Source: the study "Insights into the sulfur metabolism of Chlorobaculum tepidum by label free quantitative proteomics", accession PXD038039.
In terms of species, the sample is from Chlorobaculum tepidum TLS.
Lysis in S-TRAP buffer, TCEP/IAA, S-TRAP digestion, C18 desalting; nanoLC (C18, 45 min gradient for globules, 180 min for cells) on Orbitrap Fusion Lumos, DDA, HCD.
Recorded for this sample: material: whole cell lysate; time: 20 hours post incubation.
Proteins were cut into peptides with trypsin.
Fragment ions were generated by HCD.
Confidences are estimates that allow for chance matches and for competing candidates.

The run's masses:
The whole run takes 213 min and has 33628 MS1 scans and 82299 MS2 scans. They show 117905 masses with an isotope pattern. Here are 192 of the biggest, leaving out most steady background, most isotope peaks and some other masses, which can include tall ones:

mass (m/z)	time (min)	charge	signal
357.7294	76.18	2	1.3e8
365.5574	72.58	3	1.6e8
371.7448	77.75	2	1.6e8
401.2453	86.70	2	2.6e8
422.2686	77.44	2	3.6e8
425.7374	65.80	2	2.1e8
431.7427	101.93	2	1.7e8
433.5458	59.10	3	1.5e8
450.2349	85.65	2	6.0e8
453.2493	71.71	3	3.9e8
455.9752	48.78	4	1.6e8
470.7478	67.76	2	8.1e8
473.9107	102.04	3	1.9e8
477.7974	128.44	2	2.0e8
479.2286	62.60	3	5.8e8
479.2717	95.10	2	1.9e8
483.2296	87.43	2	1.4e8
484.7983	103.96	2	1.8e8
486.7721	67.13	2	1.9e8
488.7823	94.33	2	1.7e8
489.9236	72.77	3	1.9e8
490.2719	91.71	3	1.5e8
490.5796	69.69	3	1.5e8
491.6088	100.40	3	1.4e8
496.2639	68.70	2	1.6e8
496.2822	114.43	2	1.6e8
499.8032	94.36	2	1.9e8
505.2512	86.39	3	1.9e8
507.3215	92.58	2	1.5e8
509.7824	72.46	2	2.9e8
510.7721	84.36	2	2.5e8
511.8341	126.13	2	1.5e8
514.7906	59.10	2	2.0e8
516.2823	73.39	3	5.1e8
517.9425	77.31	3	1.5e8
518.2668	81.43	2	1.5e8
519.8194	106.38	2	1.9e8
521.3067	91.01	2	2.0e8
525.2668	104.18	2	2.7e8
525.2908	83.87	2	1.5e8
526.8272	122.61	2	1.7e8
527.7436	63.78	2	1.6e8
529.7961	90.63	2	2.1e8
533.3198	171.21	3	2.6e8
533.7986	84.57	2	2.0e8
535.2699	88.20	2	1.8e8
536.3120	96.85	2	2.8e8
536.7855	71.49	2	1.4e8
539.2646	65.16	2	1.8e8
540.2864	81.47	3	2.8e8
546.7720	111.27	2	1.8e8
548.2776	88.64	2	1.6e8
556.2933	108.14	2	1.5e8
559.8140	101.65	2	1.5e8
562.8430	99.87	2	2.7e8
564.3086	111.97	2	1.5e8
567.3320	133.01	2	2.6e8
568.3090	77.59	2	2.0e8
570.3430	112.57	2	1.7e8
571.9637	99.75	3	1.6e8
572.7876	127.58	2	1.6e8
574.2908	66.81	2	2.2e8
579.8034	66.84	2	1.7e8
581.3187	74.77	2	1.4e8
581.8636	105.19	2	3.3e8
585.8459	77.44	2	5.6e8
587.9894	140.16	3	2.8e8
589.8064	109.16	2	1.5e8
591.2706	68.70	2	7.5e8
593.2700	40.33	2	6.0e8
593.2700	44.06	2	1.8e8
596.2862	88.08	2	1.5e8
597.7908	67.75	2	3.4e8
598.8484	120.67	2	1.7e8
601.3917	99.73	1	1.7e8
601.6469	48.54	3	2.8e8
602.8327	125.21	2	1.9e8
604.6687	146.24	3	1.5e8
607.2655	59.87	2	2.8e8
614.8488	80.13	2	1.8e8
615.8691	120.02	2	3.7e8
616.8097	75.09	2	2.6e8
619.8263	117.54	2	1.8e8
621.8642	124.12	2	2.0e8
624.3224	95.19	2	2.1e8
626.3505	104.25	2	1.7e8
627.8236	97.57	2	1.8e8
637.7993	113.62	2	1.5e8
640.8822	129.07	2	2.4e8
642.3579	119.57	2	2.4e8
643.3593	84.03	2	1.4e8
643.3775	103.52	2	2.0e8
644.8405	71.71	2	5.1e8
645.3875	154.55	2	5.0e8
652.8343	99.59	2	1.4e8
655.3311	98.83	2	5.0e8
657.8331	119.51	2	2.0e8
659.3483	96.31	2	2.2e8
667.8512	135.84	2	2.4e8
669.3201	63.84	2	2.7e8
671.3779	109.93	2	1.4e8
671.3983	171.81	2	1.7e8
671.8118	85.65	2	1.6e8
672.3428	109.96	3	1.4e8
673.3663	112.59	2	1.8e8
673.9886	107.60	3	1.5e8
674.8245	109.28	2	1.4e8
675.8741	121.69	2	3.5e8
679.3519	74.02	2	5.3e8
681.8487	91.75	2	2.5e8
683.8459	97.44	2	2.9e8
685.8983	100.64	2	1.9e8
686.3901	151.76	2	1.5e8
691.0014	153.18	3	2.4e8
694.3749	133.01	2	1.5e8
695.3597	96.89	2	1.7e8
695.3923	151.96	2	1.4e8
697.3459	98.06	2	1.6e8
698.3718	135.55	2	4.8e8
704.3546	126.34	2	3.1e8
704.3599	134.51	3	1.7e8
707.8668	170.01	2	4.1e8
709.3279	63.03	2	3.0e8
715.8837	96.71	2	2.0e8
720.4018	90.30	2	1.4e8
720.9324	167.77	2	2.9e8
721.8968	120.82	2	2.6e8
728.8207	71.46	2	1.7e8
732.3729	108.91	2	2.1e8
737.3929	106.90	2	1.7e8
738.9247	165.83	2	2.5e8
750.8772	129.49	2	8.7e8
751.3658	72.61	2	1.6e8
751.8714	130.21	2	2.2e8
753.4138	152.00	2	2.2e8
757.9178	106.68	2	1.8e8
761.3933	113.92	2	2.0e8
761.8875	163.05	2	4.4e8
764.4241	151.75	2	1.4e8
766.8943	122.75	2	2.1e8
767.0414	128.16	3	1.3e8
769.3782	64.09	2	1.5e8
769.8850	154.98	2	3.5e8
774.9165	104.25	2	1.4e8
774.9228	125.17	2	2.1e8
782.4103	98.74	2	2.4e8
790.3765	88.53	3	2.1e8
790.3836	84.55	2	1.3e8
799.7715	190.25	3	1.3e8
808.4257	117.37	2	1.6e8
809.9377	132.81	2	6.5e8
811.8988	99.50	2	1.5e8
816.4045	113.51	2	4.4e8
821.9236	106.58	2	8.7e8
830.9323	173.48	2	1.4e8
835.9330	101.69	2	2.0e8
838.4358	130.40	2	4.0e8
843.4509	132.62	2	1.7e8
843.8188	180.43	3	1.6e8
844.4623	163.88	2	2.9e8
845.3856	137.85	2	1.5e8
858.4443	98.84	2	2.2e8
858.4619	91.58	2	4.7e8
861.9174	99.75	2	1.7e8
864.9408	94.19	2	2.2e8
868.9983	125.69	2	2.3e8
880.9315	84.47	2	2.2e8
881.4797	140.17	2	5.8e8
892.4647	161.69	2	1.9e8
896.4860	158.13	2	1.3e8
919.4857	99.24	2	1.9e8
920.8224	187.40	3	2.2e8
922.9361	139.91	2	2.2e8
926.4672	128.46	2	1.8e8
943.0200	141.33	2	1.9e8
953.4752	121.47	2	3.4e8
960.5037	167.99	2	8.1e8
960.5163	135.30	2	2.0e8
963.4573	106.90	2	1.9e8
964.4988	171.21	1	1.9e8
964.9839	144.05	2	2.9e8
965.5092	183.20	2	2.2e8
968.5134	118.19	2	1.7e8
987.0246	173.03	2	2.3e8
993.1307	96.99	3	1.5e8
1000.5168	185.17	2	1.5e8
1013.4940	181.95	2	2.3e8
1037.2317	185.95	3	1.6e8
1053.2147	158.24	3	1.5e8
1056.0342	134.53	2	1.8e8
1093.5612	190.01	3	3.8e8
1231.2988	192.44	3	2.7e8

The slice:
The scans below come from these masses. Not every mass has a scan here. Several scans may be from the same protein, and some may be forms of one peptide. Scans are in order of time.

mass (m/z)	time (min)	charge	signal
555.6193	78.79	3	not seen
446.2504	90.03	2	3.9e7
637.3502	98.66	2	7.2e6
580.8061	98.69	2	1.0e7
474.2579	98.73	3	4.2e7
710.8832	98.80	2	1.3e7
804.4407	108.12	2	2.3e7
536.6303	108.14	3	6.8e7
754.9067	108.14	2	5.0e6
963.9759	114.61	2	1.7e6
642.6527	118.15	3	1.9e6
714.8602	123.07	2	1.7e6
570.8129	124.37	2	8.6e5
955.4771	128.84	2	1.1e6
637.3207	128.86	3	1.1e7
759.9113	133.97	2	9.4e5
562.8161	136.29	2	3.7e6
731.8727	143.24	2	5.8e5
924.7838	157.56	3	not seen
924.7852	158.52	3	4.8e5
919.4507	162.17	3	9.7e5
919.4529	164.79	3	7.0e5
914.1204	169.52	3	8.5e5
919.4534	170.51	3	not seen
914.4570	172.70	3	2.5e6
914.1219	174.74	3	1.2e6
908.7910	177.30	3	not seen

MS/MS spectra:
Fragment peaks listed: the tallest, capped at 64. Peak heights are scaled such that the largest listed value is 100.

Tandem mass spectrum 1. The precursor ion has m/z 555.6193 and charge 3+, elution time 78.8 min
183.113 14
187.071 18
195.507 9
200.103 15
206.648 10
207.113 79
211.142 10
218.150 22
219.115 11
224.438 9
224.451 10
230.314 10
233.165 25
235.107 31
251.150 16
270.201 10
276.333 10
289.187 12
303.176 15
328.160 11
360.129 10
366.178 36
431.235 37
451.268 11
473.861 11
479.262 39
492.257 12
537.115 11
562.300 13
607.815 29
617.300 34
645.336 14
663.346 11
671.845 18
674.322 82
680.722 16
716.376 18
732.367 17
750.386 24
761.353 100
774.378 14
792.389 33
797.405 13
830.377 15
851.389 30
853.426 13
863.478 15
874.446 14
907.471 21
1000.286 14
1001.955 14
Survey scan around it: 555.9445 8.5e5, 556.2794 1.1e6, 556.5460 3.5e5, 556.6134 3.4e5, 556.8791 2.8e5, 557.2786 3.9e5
Peak annotations: 218.150: y2, 289.187: y3, 562.300: y6, 797.405: y15^2, 235.107: b2, 607.815: y12-NH3^2, 671.845: y13-NH3^2, 207.113: a2, 328.160: int AQQ
Peptide call: AYAQQIKDNAAAMAAK
Probability: 90%
Likely also present: LDHLPSELSGGEQQR [z=3] - 303.176: y2, 366.178: b3, 431.235: y3, 479.262: b4, 617.300: y5, 663.346: b6, 674.322: y6, 761.353: y7, 792.389: b7

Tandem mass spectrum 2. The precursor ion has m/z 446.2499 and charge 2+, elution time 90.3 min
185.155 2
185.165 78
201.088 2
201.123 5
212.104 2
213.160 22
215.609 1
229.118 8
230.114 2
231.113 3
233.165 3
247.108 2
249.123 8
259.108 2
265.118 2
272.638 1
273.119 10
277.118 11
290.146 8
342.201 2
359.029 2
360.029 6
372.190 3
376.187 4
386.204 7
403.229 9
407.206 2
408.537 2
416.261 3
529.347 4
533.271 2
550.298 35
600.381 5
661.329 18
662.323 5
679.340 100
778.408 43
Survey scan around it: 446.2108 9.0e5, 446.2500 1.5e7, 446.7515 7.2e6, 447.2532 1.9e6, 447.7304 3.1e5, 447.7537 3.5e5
Peak annotations: 290.146: y2, 403.229: y3, 550.298: y4, 679.340: y5, 778.408: y6, 213.160: b2, 342.201: b3, 273.119: y2-NH3, 386.204: y3-NH3, 533.271: y4-NH3, 661.329: y5-H2O, 185.165: a2, 201.123: int VE-CO, 229.118: int VE, 249.123: int EF-CO, 259.108: int EF-H2O, 277.118: int EF, 376.187: int VEF
Peptide call: IVEFIDR
Probability: 99%

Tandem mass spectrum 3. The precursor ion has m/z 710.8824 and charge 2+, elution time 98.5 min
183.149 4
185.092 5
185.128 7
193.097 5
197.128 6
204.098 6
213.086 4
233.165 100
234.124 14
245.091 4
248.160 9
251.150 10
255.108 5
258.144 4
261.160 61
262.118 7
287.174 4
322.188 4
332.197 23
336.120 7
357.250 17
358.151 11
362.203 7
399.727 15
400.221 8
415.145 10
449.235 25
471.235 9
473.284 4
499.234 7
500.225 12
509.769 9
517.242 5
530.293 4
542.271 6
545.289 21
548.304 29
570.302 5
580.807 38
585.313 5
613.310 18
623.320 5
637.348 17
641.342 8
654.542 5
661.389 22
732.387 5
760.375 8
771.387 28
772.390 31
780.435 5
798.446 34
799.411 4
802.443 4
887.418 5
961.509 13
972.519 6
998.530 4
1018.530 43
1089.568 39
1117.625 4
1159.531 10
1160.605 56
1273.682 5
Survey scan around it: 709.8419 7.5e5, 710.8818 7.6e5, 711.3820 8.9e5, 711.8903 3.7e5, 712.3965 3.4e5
Peak annotations: 248.160: y2, 362.203: y4, 449.235: y5, 548.304: y6, 661.389: y7, 798.446: y8, 399.727: y8^2, 961.509: y9, 1018.530: y10, 509.769: y10^2, 1089.568: y11, 545.289: y11^2, 1160.605: y12, 580.807: y12^2, 1273.682: y13, 637.348: y13^2, 261.160: b2, 332.197: b3, 623.320: b6, 760.375: b7, 287.174: y3-H2O, 780.435: y8-H2O, 233.165: a2, 732.387: a7, 185.128: int LA, 251.150: int HI, 358.151: int GYH, 471.235: int GYHI
Peptide call: FLAAGYHIVSGGTK
Probability: 99%

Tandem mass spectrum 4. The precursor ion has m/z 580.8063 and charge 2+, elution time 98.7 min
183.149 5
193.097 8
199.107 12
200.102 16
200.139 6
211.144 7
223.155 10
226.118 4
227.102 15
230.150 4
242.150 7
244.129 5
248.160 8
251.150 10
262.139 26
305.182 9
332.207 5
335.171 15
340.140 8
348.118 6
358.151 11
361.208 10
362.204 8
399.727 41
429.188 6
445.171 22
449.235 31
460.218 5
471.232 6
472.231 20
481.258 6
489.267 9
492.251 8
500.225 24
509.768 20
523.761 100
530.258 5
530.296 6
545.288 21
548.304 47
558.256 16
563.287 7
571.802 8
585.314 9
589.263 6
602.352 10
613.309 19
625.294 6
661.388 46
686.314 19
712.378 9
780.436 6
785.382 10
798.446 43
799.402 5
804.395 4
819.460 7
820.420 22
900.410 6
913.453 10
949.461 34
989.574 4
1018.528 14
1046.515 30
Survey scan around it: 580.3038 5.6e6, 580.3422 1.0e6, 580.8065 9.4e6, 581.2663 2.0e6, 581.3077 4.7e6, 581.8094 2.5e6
Compared with scan 3, this peptide measures about 260.15 Da lighter. Recurring here: that scan's y5, y6, y7, y8, y8^2, y10, y10^2 and y11^2. Shifted by that mass: that scan's b7 to 500.225 (b5 here).
Peak annotations: 248.160: y2, 305.182: y3, 362.204: y4, 449.235: y5, 548.304: y6, 661.388: y7, 798.446: y8, 399.727: y8^2, 481.258: y9^2, 1018.528: y10, 509.768: y10^2, 545.288: y11^2, 200.102: b3, 500.225: b5, 613.309: b6, 712.378: b7, 799.402: b8, 913.453: b10, 230.150: y2-H2O, 530.296: y6-H2O, 780.436: y8-H2O, 472.231: a5, 585.314: a6, 571.802: parent-H2O^2, 223.155: int HI-CO, 226.118: int VSG-H2O, 244.129: int VSG, 251.150: int HI, 358.151: int GYH, 429.188: int AGYH, 471.232: int GYHI
Peptide call: AAGYHIVSGGTK
Probability: 99%

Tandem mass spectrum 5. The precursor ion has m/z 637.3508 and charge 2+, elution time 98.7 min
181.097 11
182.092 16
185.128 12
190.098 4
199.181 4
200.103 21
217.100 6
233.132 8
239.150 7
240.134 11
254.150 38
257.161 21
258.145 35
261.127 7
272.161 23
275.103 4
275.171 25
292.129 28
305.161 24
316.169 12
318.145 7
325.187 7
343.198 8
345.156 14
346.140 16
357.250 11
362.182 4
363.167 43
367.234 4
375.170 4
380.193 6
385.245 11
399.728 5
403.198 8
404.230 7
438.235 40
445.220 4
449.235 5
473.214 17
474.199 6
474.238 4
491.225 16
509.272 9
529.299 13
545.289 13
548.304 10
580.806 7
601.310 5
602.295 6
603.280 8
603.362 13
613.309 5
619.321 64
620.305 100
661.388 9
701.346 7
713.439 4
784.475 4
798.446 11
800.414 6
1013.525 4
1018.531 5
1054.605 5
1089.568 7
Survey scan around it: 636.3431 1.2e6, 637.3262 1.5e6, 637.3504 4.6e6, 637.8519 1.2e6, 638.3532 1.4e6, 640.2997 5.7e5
Compared with scan 4, the neutral mass is about 113.09 Da heavier. Recurring here: that scan's y5, y6, y7, y8, y8^2, y10 and y11^2. Moved by the same mass: scan 4's b5 to 613.309 (b6 here).
Peak annotations: 449.235: y5, 548.304: y6, 661.388: y7, 798.446: y8, 399.728: y8^2, 1018.531: y10, 1089.568: y11, 545.289: y11^2, 580.806: y12^2, 185.128: b2, 613.309: b6, 404.230: b8-H2O^2
Peptide call: LAAGYHIVSGGTK
Probability: 85%

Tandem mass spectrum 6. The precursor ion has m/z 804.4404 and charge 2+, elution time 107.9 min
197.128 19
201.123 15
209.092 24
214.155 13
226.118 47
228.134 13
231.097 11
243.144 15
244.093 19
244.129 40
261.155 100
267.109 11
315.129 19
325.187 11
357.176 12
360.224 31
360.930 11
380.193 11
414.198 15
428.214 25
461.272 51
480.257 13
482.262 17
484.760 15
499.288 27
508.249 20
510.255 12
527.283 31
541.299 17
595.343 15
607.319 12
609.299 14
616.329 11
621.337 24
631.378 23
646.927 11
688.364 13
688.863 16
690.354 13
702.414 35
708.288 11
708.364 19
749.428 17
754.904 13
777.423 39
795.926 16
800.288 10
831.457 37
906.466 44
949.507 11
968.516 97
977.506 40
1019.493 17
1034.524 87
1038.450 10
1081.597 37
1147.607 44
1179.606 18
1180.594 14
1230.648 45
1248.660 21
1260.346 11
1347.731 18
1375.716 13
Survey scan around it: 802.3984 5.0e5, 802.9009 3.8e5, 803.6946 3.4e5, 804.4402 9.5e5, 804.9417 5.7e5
Peak annotations: 261.155: y2, 360.224: y3, 461.272: y4, 631.378: y6, 702.414: y7, 831.457: y8, 968.516: y9, 484.760: y9^2, 1081.597: y10, 541.299: y10^2, 754.904: y14^2, 414.198: b4, 527.283: b5, 777.423: b7, 906.466: b8, 977.506: b9, 1034.524: b10, 1147.607: b11, 1248.660: b12, 1347.731: b13, 243.144: y2-H2O, 244.129: y2-NH3, 510.255: b5-NH3, 480.257: b9-H2O^2, 1230.648: b12-H2O, 499.288: a5, 749.428: a7, 949.507: a9, 795.926: parent-NH3^2, 201.123: int TV, 228.134: int NL, 244.093: int EN, 267.109: int HE, 315.129: int AEN, 357.176: int ENL, 380.193: int LHE, 428.214: int AENL
Peptide call: VAENLLHEAGITVNK
Probability: 99%

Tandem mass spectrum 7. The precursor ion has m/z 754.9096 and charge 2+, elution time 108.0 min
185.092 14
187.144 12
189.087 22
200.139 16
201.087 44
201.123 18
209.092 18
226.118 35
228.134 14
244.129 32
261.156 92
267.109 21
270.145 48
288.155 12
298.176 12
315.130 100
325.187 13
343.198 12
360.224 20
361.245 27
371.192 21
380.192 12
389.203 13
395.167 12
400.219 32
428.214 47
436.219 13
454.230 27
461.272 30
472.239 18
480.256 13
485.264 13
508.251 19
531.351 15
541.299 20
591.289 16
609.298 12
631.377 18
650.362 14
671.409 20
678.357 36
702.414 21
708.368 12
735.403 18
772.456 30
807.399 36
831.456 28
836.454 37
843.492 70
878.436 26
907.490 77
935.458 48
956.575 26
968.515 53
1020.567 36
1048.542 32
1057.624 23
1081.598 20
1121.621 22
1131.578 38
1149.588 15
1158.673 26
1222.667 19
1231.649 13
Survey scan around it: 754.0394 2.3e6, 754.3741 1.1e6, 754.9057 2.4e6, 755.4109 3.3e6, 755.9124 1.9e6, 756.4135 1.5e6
Relative to scan 6, this peptide measures about 99.06 Da lighter. The two peak together, so the shorter may have broken off the longer in the ion source. Recurring here: that scan's y2, y3, y4, y6, y7, y8, y9 and y10. Shifted by that mass: scan 6's b4 to 315.130 (b3 here), b5 to 428.214 (b4 here), b7 to 678.357 (b6 here), b8 to 807.399 (b7 here), b9 to 878.436 (b8 here).
Peak annotations: 261.156: y2, 360.224: y3, 461.272: y4, 631.377: y6, 702.414: y7, 831.456: y8, 968.515: y9, 1081.598: y10, 201.087: b2, 315.130: b3, 428.214: b4, 541.299: b5, 678.357: b6, 807.399: b7, 878.436: b8, 935.458: b9, 1048.542: b10, 1149.588: b11, 244.129: y2-NH3, 343.198: y3-NH3, 1131.578: b11-H2O, 400.219: a4, 650.362: a6, 200.139: int NL-CO, 201.123: int TV, 228.134: int NL, 267.109: int HE, 371.192: int EAGI, 380.192: int LHE, 395.167: int HEAG
Peptide call: AENLLHEAGITVNK
Probability: 99%

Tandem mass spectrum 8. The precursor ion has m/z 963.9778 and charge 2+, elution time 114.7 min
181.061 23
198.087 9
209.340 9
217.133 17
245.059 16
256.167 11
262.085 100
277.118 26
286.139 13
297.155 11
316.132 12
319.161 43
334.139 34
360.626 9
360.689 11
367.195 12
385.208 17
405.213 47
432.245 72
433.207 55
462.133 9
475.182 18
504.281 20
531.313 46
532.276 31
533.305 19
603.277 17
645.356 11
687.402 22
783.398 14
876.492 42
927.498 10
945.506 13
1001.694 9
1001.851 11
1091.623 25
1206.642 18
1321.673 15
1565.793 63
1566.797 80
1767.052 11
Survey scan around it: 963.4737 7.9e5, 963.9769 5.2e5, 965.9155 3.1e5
Peak annotations: 533.305: y5, 876.492: y8, 1091.623: y10, 1206.642: y11, 1321.673: y12, 1565.793: y14, 783.398: y14^2, 262.085: b2, 945.506: y9-H2O, 198.087: b2-CH4SO, 245.059: b2-NH3, 297.155: b3-CH4SO, 475.182: int PFDD, 532.276: int PFVTS, 603.277: int PFDDK, 1566.797: y14 isotope
Peptide call: NM[Oxidation]VPFDDKSPFVTSGIR isolated at M+1
Probability: 90%

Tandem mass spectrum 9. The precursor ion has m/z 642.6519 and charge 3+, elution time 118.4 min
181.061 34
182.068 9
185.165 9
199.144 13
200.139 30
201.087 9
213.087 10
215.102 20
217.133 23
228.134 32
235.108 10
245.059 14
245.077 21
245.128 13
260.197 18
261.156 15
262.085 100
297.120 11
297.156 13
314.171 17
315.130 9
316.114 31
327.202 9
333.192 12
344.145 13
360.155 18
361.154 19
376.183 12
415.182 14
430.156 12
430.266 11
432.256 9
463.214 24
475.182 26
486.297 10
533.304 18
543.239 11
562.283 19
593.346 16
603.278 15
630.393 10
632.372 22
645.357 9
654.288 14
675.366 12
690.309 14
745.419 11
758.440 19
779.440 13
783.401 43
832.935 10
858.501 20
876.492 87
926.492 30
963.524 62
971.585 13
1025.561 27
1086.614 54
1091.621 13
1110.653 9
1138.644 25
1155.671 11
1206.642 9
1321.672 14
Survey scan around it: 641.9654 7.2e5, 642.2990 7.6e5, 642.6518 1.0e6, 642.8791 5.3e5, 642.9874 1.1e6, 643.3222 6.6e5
Peak annotations: 432.256: y4, 533.304: y5, 632.372: y6, 779.440: y7, 876.492: y8, 963.524: y9, 1091.621: y10, 1206.642: y11, 1321.672: y12, 783.401: y14^2, 832.935: y15^2, 262.085: b2, 361.154: b3, 245.059: b2-NH3, 297.156: b3-CH4SO, 360.155: int PFD, 475.182: int PFDD, 603.278: int PFDDK, 690.309: int PFDDKS
Peptide call: NM[Oxidation]VPFDDKSPFVTSGIR
Probability: 99%

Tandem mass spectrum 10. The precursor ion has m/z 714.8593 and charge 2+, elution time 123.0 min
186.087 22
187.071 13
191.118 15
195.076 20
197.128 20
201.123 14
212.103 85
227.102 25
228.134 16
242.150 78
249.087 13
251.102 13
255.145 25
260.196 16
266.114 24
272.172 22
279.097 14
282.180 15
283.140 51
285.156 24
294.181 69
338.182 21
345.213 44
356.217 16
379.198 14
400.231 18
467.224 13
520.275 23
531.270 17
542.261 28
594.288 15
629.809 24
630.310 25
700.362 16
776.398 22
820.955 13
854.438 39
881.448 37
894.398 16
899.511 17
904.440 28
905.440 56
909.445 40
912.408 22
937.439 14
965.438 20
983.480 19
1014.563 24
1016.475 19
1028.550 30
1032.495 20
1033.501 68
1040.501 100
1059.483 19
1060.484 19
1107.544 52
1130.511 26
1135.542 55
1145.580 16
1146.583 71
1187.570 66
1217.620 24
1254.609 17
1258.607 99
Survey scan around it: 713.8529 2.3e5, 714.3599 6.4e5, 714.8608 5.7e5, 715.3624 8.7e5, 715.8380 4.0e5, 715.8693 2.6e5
Peak annotations: 294.181: y2, 542.261: y4, 854.438: y7, 983.480: y8, 1040.501: y9, 1187.570: y10, 594.288: y10^2, 1258.607: y11, 629.809: y11^2, 242.150: b3, 1135.542: b11, 1107.544: a11, 630.310: y11^2 isotope
Peptide call: AVAFGEALQPEFK + a sodium ion in place of a proton (+21.982 Da) (site open)
Probability: 90%

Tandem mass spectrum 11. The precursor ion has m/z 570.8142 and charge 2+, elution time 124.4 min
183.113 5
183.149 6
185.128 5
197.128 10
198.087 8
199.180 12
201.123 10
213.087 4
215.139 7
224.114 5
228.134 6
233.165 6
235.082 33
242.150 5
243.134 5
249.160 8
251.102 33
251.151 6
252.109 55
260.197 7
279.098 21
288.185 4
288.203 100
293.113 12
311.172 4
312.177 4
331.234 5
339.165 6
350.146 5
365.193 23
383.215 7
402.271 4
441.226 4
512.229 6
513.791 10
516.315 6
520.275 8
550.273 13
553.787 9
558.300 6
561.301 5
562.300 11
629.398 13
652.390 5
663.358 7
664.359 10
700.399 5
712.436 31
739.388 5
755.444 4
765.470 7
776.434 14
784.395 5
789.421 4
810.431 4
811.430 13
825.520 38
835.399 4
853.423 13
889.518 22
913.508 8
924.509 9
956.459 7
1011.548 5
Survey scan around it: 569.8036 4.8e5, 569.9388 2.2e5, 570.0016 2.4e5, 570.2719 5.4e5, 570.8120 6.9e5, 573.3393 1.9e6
Peak annotations: 288.203: y2, 516.315: y4, 629.398: y5, 776.434: y6, 889.518: y7, 513.791: y8^2, 252.109: b2, 365.193: b3, 512.229: b4, 853.423: b7, 712.436: y6-CH4SO, 825.520: y7-CH4SO, 235.082: b2-NH3, 789.421: b7-CH4SO, 224.114: a2, 562.300: parent-NH3^2, 251.151: int HL
Peptide call: NHLM[Oxidation]LLDLR
Probability: 99%

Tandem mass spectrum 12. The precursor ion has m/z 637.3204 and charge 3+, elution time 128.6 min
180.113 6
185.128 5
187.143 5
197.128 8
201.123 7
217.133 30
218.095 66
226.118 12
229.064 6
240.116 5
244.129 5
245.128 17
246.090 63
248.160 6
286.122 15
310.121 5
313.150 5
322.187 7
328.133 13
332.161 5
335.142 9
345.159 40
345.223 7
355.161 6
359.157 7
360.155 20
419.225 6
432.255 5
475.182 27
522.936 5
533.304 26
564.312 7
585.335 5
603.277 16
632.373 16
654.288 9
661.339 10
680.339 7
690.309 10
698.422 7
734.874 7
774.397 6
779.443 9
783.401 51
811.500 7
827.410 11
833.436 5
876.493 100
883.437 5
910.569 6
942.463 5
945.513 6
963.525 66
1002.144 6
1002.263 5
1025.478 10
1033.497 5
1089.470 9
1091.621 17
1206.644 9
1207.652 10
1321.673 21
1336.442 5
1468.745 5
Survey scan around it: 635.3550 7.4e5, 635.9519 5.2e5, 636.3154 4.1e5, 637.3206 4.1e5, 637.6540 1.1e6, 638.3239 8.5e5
Relative to scan 9, this peptide measures about 15.99 Da lighter. The peaks in common include that scan's y6, y7, y8, y9, y10, y11, y12 and y14^2. Shifted by that mass: that scan's b2 to 246.090, b3 to 345.159.
Peak annotations: 345.223: y3, 432.255: y4, 533.304: y5, 632.373: y6, 779.443: y7, 876.493: y8, 963.525: y9, 1091.621: y10, 1206.644: y11, 1321.673: y12, 661.339: y12^2, 1468.745: y13, 734.874: y13^2, 783.401: y14^2, 246.090: b2, 345.159: b3, 945.513: y9-H2O, 774.397: y14-H2O^2, 229.064: b2-NH3, 328.133: b3-NH3, 218.095: a2, 197.128: int VP, 201.123: int VT, 217.133: int PF-CO, 244.129: int DK, 245.128: int PF, 332.161: int SPF, 359.157: int DDK, 360.155: int PFD, 475.182: int PFDD, 603.277: int PFDDK, 690.309: int PFDDKS, 1207.652: y11 isotope
Peptide call: NMVPFDDKSPFVTSGIR
Probability: 99%

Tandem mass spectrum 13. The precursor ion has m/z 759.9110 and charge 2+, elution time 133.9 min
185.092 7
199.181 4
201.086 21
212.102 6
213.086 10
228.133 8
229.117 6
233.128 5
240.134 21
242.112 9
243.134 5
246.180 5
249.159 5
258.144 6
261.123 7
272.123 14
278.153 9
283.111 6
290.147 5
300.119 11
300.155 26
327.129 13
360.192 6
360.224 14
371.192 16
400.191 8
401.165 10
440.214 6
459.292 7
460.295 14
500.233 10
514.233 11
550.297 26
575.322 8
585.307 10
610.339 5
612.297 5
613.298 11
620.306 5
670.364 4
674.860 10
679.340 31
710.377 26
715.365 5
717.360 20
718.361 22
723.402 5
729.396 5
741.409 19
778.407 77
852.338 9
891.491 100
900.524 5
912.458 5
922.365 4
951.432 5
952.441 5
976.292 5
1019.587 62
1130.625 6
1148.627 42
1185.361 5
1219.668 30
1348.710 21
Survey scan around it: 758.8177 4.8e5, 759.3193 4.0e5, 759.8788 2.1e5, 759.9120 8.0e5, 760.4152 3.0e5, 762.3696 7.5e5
Relative to scan 2, the neutral mass is about 627.32 Da heavier. The peaks in common include scan 2's y2, y4, y5 and y6.
Peak annotations: 290.147: y2, 550.297: y4, 679.340: y5, 778.407: y6, 891.491: y7, 1019.587: y8, 1148.627: y9, 1219.668: y10, 610.339: y10^2, 1348.710: y11, 674.860: y11^2, 710.377: y12^2, 300.155: b3, 371.192: b4, 500.233: b5, 741.409: b7, 1130.625: y9-H2O, 723.402: b7-H2O, 201.086: int AE, 229.117: int VE, 240.134: int EK-H2O, 258.144: int EK, 272.123: int AEA, 401.165: int AEAE
Peptide call: VAEAEKIVEFIDR
Probability: 99%

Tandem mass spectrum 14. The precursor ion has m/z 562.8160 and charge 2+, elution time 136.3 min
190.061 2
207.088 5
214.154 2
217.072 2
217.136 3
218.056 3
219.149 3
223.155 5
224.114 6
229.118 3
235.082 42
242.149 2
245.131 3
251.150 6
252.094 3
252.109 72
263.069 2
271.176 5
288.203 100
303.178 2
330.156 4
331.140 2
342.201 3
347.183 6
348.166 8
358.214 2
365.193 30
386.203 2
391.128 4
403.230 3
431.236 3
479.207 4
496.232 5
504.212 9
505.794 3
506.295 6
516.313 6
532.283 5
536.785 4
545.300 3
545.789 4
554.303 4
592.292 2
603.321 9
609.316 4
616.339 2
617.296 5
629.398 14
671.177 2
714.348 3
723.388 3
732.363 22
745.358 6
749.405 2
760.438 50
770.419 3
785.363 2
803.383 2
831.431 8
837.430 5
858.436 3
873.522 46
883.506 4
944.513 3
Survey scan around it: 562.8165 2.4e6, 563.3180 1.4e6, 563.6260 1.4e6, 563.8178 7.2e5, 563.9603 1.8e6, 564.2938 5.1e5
Relative to scan 11, this peptide measures about 16.00 Da lighter. Recurring here: that scan's b2, b3, y2, y4 and y5. Moved by the same mass, divided by the ion's charge: that scan's b4 to 496.232, b7 to 837.430, y6 to 760.438, y7 to 873.522, y8^2 to 505.794.
Peak annotations: 288.203: y2, 403.230: y3, 516.313: y4, 629.398: y5, 760.438: y6, 873.522: y7, 505.794: y8^2, 252.109: b2, 365.193: b3, 496.232: b4, 609.316: b5, 837.430: b7, 271.176: y2-NH3, 386.203: y3-NH3, 235.082: b2-NH3, 347.183: b3-H2O, 348.166: b3-NH3, 479.207: b4-NH3, 592.292: b5-NH3, 224.114: a2, 554.303: parent-NH3^2, 217.136: int LM-CO, 223.155: int HL-CO, 229.118: int LD, 245.131: int LM, 251.150: int HL, 342.201: int LLD, 358.214: int LML
Peptide call: NHLMLLDLR
Probability: 99%
Likely also present: M[Oxidation]DQLIQLVEATQQR [z=3] - 263.069: b2, 303.178: y2, 391.128: b3, 431.236: y3, 504.212: b4, 532.283: y4, 603.321: y5, 617.296: b5, 732.363: y6, 745.358: b6, 831.431: y7, 858.436: b7, 944.513: y8

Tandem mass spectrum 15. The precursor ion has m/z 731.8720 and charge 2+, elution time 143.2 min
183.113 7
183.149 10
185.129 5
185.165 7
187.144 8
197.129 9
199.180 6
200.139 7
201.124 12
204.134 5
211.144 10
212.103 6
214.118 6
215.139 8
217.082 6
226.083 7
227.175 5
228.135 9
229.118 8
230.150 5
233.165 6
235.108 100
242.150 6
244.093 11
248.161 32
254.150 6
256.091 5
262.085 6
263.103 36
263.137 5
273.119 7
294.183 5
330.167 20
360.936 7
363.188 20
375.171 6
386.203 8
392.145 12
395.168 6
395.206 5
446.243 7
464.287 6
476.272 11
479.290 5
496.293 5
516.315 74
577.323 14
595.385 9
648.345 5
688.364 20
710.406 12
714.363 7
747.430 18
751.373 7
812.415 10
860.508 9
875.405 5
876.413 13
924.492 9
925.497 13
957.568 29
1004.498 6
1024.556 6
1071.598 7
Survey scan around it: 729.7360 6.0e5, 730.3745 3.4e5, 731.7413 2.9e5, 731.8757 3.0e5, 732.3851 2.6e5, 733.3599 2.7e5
Peak annotations: 248.161: y2, 363.188: y3, 476.272: y4, 577.323: y5, 747.430: y7, 860.508: y8, 957.568: y9, 479.290: y9^2, 1071.598: y10, 263.103: b2, 392.145: b3, 230.150: y2-H2O, 235.108: a2, 330.167: int TIN[Deamidated], 595.385: int PLGLTI
Peptide call: DFENPLGLTIN[Deamidated]TK
Probability: 99%

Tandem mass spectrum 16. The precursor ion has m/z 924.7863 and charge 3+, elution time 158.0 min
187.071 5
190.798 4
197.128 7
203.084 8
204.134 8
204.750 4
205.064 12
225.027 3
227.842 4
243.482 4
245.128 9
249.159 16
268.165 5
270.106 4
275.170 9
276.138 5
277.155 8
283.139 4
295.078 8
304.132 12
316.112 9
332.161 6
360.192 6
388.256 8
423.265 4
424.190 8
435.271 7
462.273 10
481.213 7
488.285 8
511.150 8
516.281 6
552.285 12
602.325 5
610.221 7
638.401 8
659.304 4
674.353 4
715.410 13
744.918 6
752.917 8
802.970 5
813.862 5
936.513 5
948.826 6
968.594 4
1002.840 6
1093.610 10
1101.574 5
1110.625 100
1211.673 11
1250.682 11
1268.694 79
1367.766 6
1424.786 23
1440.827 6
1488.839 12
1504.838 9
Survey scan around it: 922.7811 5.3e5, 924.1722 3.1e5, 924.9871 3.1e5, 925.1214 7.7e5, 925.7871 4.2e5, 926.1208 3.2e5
Peak annotations: 204.134: y2, 275.170: y3, 388.256: y4, 638.401: y6, 1093.610: y11, 1488.839: y15, 744.918: y15^2, 295.078: b2, 511.150: b4, 610.221: b5
Peptide call: MM[Dioxidation]SEVIDAEVM[Oxidation]PGIQGGPLMHIIAGK
Probability: 25%
Other candidates: M[Dioxidation]MSEVIDAEVM[Oxidation]PGIQGGPLMHIIAGK (15%)
Same sequence; the site is what is uncertain.

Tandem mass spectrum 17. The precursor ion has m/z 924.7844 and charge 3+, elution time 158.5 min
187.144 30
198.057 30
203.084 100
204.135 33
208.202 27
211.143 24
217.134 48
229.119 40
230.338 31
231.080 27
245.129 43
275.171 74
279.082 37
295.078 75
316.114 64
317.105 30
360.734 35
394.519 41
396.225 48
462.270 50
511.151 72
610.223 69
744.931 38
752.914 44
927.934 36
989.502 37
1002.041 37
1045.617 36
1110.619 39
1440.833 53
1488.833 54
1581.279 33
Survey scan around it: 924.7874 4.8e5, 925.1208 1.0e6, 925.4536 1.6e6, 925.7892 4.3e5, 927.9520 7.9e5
Peak annotations: 204.135: y2, 275.171: y3, 1488.833: y15, 744.931: y15^2, 295.078: b2, 511.151: b4, 610.223: b5, 316.114: int DAE, 396.225: int PGIQ
Peptide call: MM[Dioxidation]SEVIDAEVM[Oxidation]PGIQGGPLMHIIAGK
Probability: 25%
Other candidates: M[Dioxidation]MSEVIDAEVM[Oxidation]PGIQGGPLMHIIAGK (15%)
Same sequence; the site is what is uncertain.

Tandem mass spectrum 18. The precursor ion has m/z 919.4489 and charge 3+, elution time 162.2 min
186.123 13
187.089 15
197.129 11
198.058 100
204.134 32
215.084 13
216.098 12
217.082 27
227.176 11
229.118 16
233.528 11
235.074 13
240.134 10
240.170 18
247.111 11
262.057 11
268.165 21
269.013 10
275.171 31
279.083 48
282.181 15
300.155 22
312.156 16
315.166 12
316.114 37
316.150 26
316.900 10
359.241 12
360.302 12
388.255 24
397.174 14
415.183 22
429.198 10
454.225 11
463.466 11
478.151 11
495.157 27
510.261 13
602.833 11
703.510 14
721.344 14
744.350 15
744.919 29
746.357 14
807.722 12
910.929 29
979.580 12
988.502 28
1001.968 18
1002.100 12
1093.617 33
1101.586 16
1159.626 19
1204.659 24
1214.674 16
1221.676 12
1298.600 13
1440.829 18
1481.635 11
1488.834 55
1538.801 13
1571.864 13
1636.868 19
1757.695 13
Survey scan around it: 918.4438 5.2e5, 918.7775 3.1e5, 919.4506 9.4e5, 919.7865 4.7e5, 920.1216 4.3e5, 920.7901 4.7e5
Peak annotations: 204.134: y2, 275.171: y3, 388.255: y4, 979.580: y9, 1093.617: y11, 1221.676: y12, 1488.834: y15, 744.919: y15^2, 279.083: b2, 495.157: b4, 186.123: y2-H2O, 1204.659: y12-NH3, 602.833: y12-NH3^2, 1571.864: y16-CH4SO, 215.084: b2-CH4SO, 268.165: int PGI, 300.155: int IDA, 316.114: int DAE, 316.150: int SEV, 415.183: int DAEV, 429.198: int IDAE
Peptide call: MM[Oxidation]SEVIDAEVM[Oxidation]PGIQGGPLMHIIAGK
Probability: 75%
Other candidates: M[Oxidation]MSEVIDAEVM[Oxidation]PGIQGGPLMHIIAGK (10%)
Same sequence; the site is what is uncertain.

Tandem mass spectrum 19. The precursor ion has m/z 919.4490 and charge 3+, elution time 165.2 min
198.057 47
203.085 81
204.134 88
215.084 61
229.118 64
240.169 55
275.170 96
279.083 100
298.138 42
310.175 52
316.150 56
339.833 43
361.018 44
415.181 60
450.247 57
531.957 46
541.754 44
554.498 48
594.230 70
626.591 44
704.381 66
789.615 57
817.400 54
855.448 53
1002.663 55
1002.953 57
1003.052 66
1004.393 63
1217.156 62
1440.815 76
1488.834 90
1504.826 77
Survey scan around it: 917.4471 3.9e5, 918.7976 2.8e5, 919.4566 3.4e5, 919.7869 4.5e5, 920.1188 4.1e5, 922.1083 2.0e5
Peak annotations: 204.134: y2, 275.170: y3, 704.381: y14^2, 1504.826: y15, 279.083: b2, 594.230: b5, 215.084: b2-CH4SO, 1004.393: b9-H2O, 298.138: int SEV-H2O, 316.150: int SEV, 415.181: int DAEV
Peptide call: MM[Oxidation]SEVIDAEVMPGIQGGPLM[Oxidation]HIIAGK
Probability: 20%
Other candidates: M[Oxidation]MSEVIDAEVMPGIQGGPLM[Oxidation]HIIAGK (15%); MM[Oxidation]SEVIDAEVM[Oxidation]PGIQGGPLMHIIAGK (10%); M[Oxidation]MSEVIDAEVM[Oxidation]PGIQGGPLMHIIAGK (10%)
Same sequence; the site is what is uncertain.

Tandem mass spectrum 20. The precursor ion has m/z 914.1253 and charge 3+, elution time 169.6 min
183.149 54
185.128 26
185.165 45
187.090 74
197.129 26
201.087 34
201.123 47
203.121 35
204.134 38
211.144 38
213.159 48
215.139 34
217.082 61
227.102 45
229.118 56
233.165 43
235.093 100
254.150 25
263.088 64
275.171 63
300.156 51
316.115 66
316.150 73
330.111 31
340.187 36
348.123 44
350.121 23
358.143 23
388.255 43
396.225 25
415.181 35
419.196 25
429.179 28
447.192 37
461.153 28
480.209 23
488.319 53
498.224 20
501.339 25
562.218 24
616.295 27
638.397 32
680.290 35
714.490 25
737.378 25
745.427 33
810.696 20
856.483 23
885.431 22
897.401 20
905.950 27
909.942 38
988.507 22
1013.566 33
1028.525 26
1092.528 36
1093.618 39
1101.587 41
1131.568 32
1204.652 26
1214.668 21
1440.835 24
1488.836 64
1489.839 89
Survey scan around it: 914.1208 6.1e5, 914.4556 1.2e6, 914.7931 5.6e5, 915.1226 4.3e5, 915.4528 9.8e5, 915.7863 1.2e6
Peak annotations: 204.134: y2, 275.171: y3, 388.255: y4, 501.339: y5, 638.397: y6, 1093.618: y11, 1488.836: y15, 263.088: b2, 350.121: b3, 1204.652: y12-NH3, 461.153: b4-H2O, 235.093: a2, 300.156: int IDA, 316.115: int DAE, 316.150: int SEV, 330.111: int MSE-H2O, 348.123: int MSE, 396.225: int PGIQ, 415.181: int DAEV, 447.192: int MSEV, 1489.839: y15 isotope
Peptide call: MMSEVIDAEVM[Oxidation]PGIQGGPLMHIIAGK
Probability: 90%

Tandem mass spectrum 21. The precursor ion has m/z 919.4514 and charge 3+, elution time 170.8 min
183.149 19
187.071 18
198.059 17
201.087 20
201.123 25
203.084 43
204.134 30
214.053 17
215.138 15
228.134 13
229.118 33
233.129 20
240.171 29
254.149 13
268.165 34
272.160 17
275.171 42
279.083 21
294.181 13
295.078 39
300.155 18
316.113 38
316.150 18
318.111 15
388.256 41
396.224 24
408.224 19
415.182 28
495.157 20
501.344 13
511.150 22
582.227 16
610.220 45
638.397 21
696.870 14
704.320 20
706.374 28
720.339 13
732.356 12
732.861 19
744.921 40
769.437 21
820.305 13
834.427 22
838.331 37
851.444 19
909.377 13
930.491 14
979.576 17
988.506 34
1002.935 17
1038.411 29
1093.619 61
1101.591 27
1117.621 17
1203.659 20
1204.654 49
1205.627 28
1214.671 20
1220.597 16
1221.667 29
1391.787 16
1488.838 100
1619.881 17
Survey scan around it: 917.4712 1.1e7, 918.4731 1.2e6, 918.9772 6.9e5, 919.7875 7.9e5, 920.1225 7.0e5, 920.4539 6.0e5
Against scan 20, this peptide measures about 15.98 Da heavier. Shared peaks include scan 20's y2, y3, y4, y5, y6, y11 and y15.
Peak annotations: 204.134: y2, 275.171: y3, 388.256: y4, 501.344: y5, 638.397: y6, 769.437: y7, 979.576: y9, 1093.619: y11, 1221.667: y12, 1391.787: y14, 1488.838: y15, 744.921: y15^2, 1619.881: y16, 295.078: b2, 511.150: b4, 610.220: b5, 838.331: b7, 909.377: b8, 1038.411: b9, 1204.654: y12-NH3, 318.111: b3-CH4SO, 582.227: a5, 187.071: int DA, 201.087: int AE, 201.123: int EV-CO, 229.118: int EV, 268.165: int PGI, 300.155: int IDA, 316.113: int DAE, 316.150: int SEV, 396.224: int PGIQ, 415.182: int DAEV
Peptide call: M[Oxidation]M[Oxidation]SEVIDAEVMPGIQGGPLMHIIAGK
Probability: 99%

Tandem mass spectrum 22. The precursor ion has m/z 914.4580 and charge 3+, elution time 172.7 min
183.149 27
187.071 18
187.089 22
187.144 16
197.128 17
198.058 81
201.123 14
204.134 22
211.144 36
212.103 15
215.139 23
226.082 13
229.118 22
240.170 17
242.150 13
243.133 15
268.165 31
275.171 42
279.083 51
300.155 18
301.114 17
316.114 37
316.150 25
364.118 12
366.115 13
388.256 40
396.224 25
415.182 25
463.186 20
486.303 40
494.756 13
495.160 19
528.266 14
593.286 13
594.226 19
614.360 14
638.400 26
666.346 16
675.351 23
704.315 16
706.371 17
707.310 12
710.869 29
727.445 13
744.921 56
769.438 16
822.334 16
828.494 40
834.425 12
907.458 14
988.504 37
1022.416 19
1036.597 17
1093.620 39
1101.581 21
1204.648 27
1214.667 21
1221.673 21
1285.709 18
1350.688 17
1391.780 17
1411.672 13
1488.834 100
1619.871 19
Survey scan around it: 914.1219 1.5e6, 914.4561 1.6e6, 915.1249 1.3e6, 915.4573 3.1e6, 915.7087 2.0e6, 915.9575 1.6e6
Peak annotations: 204.134: y2, 275.171: y3, 388.256: y4, 638.400: y6, 769.438: y7, 1036.597: y10, 1093.620: y11, 1221.673: y12, 1391.780: y14, 1488.834: y15, 744.921: y15^2, 1619.871: y16, 279.083: b2, 366.115: b3, 495.160: b4, 594.226: b5, 707.310: b6, 822.334: b7, 1022.416: b9, 1204.648: y12-NH3, 212.103: int GGP, 242.150: int IAG, 268.165: int PGI, 300.155: int IDA, 316.114: int DAE, 316.150: int SEV, 396.224: int PGIQ, 415.182: int DAEV
Peptide call: M[Oxidation]MSEVIDAEVMPGIQGGPLMHIIAGK isolated at M+1
Probability: 60%
Other candidates: MM[Oxidation]SEVIDAEVMPGIQGGPLMHIIAGK isolated at M+1 (35%)
Same sequence; the site is what is uncertain.

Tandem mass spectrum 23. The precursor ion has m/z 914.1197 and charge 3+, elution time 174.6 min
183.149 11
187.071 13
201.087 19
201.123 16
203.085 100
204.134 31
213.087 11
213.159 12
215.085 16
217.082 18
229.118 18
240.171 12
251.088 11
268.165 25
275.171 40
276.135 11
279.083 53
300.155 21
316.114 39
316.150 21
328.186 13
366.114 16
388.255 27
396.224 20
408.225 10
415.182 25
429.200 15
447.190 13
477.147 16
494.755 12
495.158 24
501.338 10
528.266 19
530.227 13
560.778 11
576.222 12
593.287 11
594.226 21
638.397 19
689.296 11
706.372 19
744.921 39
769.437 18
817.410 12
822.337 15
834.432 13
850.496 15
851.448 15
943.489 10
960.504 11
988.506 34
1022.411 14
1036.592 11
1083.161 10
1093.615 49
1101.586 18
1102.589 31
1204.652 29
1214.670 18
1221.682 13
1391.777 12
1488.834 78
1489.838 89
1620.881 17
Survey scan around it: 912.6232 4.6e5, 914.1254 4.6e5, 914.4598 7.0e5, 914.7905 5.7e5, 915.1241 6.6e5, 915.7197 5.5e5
The same precursor as scan 20, but 5 min later. A modification may sit on another residue here, which would move the fragments between the two sites. Recurring here: scan 20's y2, y3, y4, y5, y6, y11 and y15.
Peak annotations: 204.134: y2, 275.171: y3, 388.255: y4, 501.338: y5, 638.397: y6, 769.437: y7, 1036.592: y10, 1093.615: y11, 1221.682: y12, 1391.777: y14, 1488.834: y15, 744.921: y15^2, 279.083: b2, 366.114: b3, 495.158: b4, 594.226: b5, 822.337: b7, 1022.411: b9, 1204.652: y12-NH3, 215.085: b2-CH4SO, 477.147: b4-H2O, 530.227: b5-CH4SO, 689.296: b6-H2O, 251.088: a2, 187.071: int DA, 201.087: int AE, 201.123: int EV-CO, 213.159: int VI, 217.082: int SE, 229.118: int EV, 268.165: int PGI, 300.155: int IDA, 316.114: int DAE, 316.150: int SEV, 328.186: int VID, 396.224: int PGIQ, 415.182: int DAEV, 429.200: int IDAE, 447.190: int MSEV, 1489.838: y15 isotope
Peptide call: M[Oxidation]MSEVIDAEVMPGIQGGPLMHIIAGK
Probability: 80%
Other candidates: MM[Oxidation]SEVIDAEVMPGIQGGPLMHIIAGK (15%)
Same sequence; the site is what is uncertain.

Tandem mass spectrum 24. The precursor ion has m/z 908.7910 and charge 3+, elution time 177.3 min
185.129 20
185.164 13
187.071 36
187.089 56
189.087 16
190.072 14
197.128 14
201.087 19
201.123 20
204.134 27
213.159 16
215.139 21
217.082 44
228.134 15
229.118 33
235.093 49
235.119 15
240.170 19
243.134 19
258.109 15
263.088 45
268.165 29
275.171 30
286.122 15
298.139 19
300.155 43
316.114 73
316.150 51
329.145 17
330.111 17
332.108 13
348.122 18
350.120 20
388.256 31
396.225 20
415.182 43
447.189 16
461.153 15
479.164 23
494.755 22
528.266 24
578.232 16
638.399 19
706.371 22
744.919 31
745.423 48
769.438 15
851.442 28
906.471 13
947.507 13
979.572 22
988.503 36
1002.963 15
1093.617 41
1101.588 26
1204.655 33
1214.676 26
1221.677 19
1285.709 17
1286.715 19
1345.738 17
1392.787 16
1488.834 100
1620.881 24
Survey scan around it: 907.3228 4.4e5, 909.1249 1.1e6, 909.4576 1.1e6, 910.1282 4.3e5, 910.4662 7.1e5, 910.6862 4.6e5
Relative to scan 20, this peptide measures about 16.00 Da lighter. Recurring here: scan 20's b2, b3, y2, y3, y4, y6, y11 and y15.
Peak annotations: 204.134: y2, 275.171: y3, 388.256: y4, 638.399: y6, 769.438: y7, 979.572: y9, 1093.617: y11, 1221.677: y12, 1488.834: y15, 744.919: y15^2, 263.088: b2, 350.120: b3, 479.164: b4, 578.232: b5, 1204.655: y12-NH3, 332.108: b3-H2O, 461.153: b4-H2O, 235.093: a2, 268.165: int PGI, 286.122: int MPG, 298.139: int SEV-H2O, 300.155: int IDA, 316.114: int DAE, 316.150: int SEV, 330.111: int MSE-H2O, 348.122: int MSE, 396.225: int PGIQ, 415.182: int DAEV, 447.189: int MSEV, 745.423: y15^2 isotope
Peptide call: MMSEVIDAEVMPGIQGGPLMHIIAGK
Probability: 99%

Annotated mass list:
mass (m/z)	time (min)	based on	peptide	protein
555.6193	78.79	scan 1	AYAQQIKDNAAAMAAK	glyA
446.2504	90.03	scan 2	IVEFIDR	glyA
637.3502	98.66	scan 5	LAAGYHIVSGGTK	glyA
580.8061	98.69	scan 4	AAGYHIVSGGTK	glyA
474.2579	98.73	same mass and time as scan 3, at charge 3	FLAAGYHIVSGGTK	glyA
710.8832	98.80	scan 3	FLAAGYHIVSGGTK	glyA
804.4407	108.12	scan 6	VAENLLHEAGITVNK	glyA
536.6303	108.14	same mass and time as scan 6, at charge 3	VAENLLHEAGITVNK	glyA
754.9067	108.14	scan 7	AENLLHEAGITVNK	glyA
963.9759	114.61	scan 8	NM[Oxidation]VPFDDKSPFVTSGIR isolated at M+1	glyA
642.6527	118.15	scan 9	NM[Oxidation]VPFDDKSPFVTSGIR	glyA
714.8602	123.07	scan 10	AVAFGEALQPEFK + a sodium ion in place of a proton (+21.982 Da) (site open)	glyA
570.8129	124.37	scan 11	NHLM[Oxidation]LLDLR	glyA
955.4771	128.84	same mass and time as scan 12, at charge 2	NMVPFDDKSPFVTSGIR	glyA
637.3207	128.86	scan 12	NMVPFDDKSPFVTSGIR	glyA
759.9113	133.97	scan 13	VAEAEKIVEFIDR	glyA
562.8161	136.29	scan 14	NHLMLLDLR	glyA
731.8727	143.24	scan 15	DFENPLGLTIN[Deamidated]TK	glyA
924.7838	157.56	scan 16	MM[Dioxidation]SEVIDAEVM[Oxidation]PGIQGGPLMHIIAGK (only a guess)	glyA, if the peptide is right
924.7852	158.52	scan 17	MM[Dioxidation]SEVIDAEVM[Oxidation]PGIQGGPLMHIIAGK (only a guess)	glyA, if the peptide is right
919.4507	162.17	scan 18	MM[Oxidation]SEVIDAEVM[Oxidation]PGIQGGPLMHIIAGK (site uncertain)	glyA
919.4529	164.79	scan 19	MM[Oxidation]SEVIDAEVMPGIQGGPLM[Oxidation]HIIAGK (only a guess)	glyA, if the peptide is right
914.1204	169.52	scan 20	MMSEVIDAEVM[Oxidation]PGIQGGPLMHIIAGK	glyA
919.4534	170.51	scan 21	M[Oxidation]M[Oxidation]SEVIDAEVMPGIQGGPLMHIIAGK	glyA
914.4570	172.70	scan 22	M[Oxidation]MSEVIDAEVMPGIQGGPLMHIIAGK isolated at M+1 (site uncertain)	glyA
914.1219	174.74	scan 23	M[Oxidation]MSEVIDAEVMPGIQGGPLMHIIAGK (site uncertain)	glyA
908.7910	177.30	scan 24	MMSEVIDAEVMPGIQGGPLMHIIAGK	glyA

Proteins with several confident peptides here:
- Scans 1, 2, 3, 4, 5, 6, 7, 8, 9, 10, 11, 12, 13, 14, 15, 18, 20, 21, 22, 23 and 24: 13 peptides of Serine hydroxymethyltransferase (glyA, Q8KC36). These scans cover residues 243-255, 262-339, 347-378 and 391-403 of its 440 residues. Scans 16, 17 and 19 may belong here too.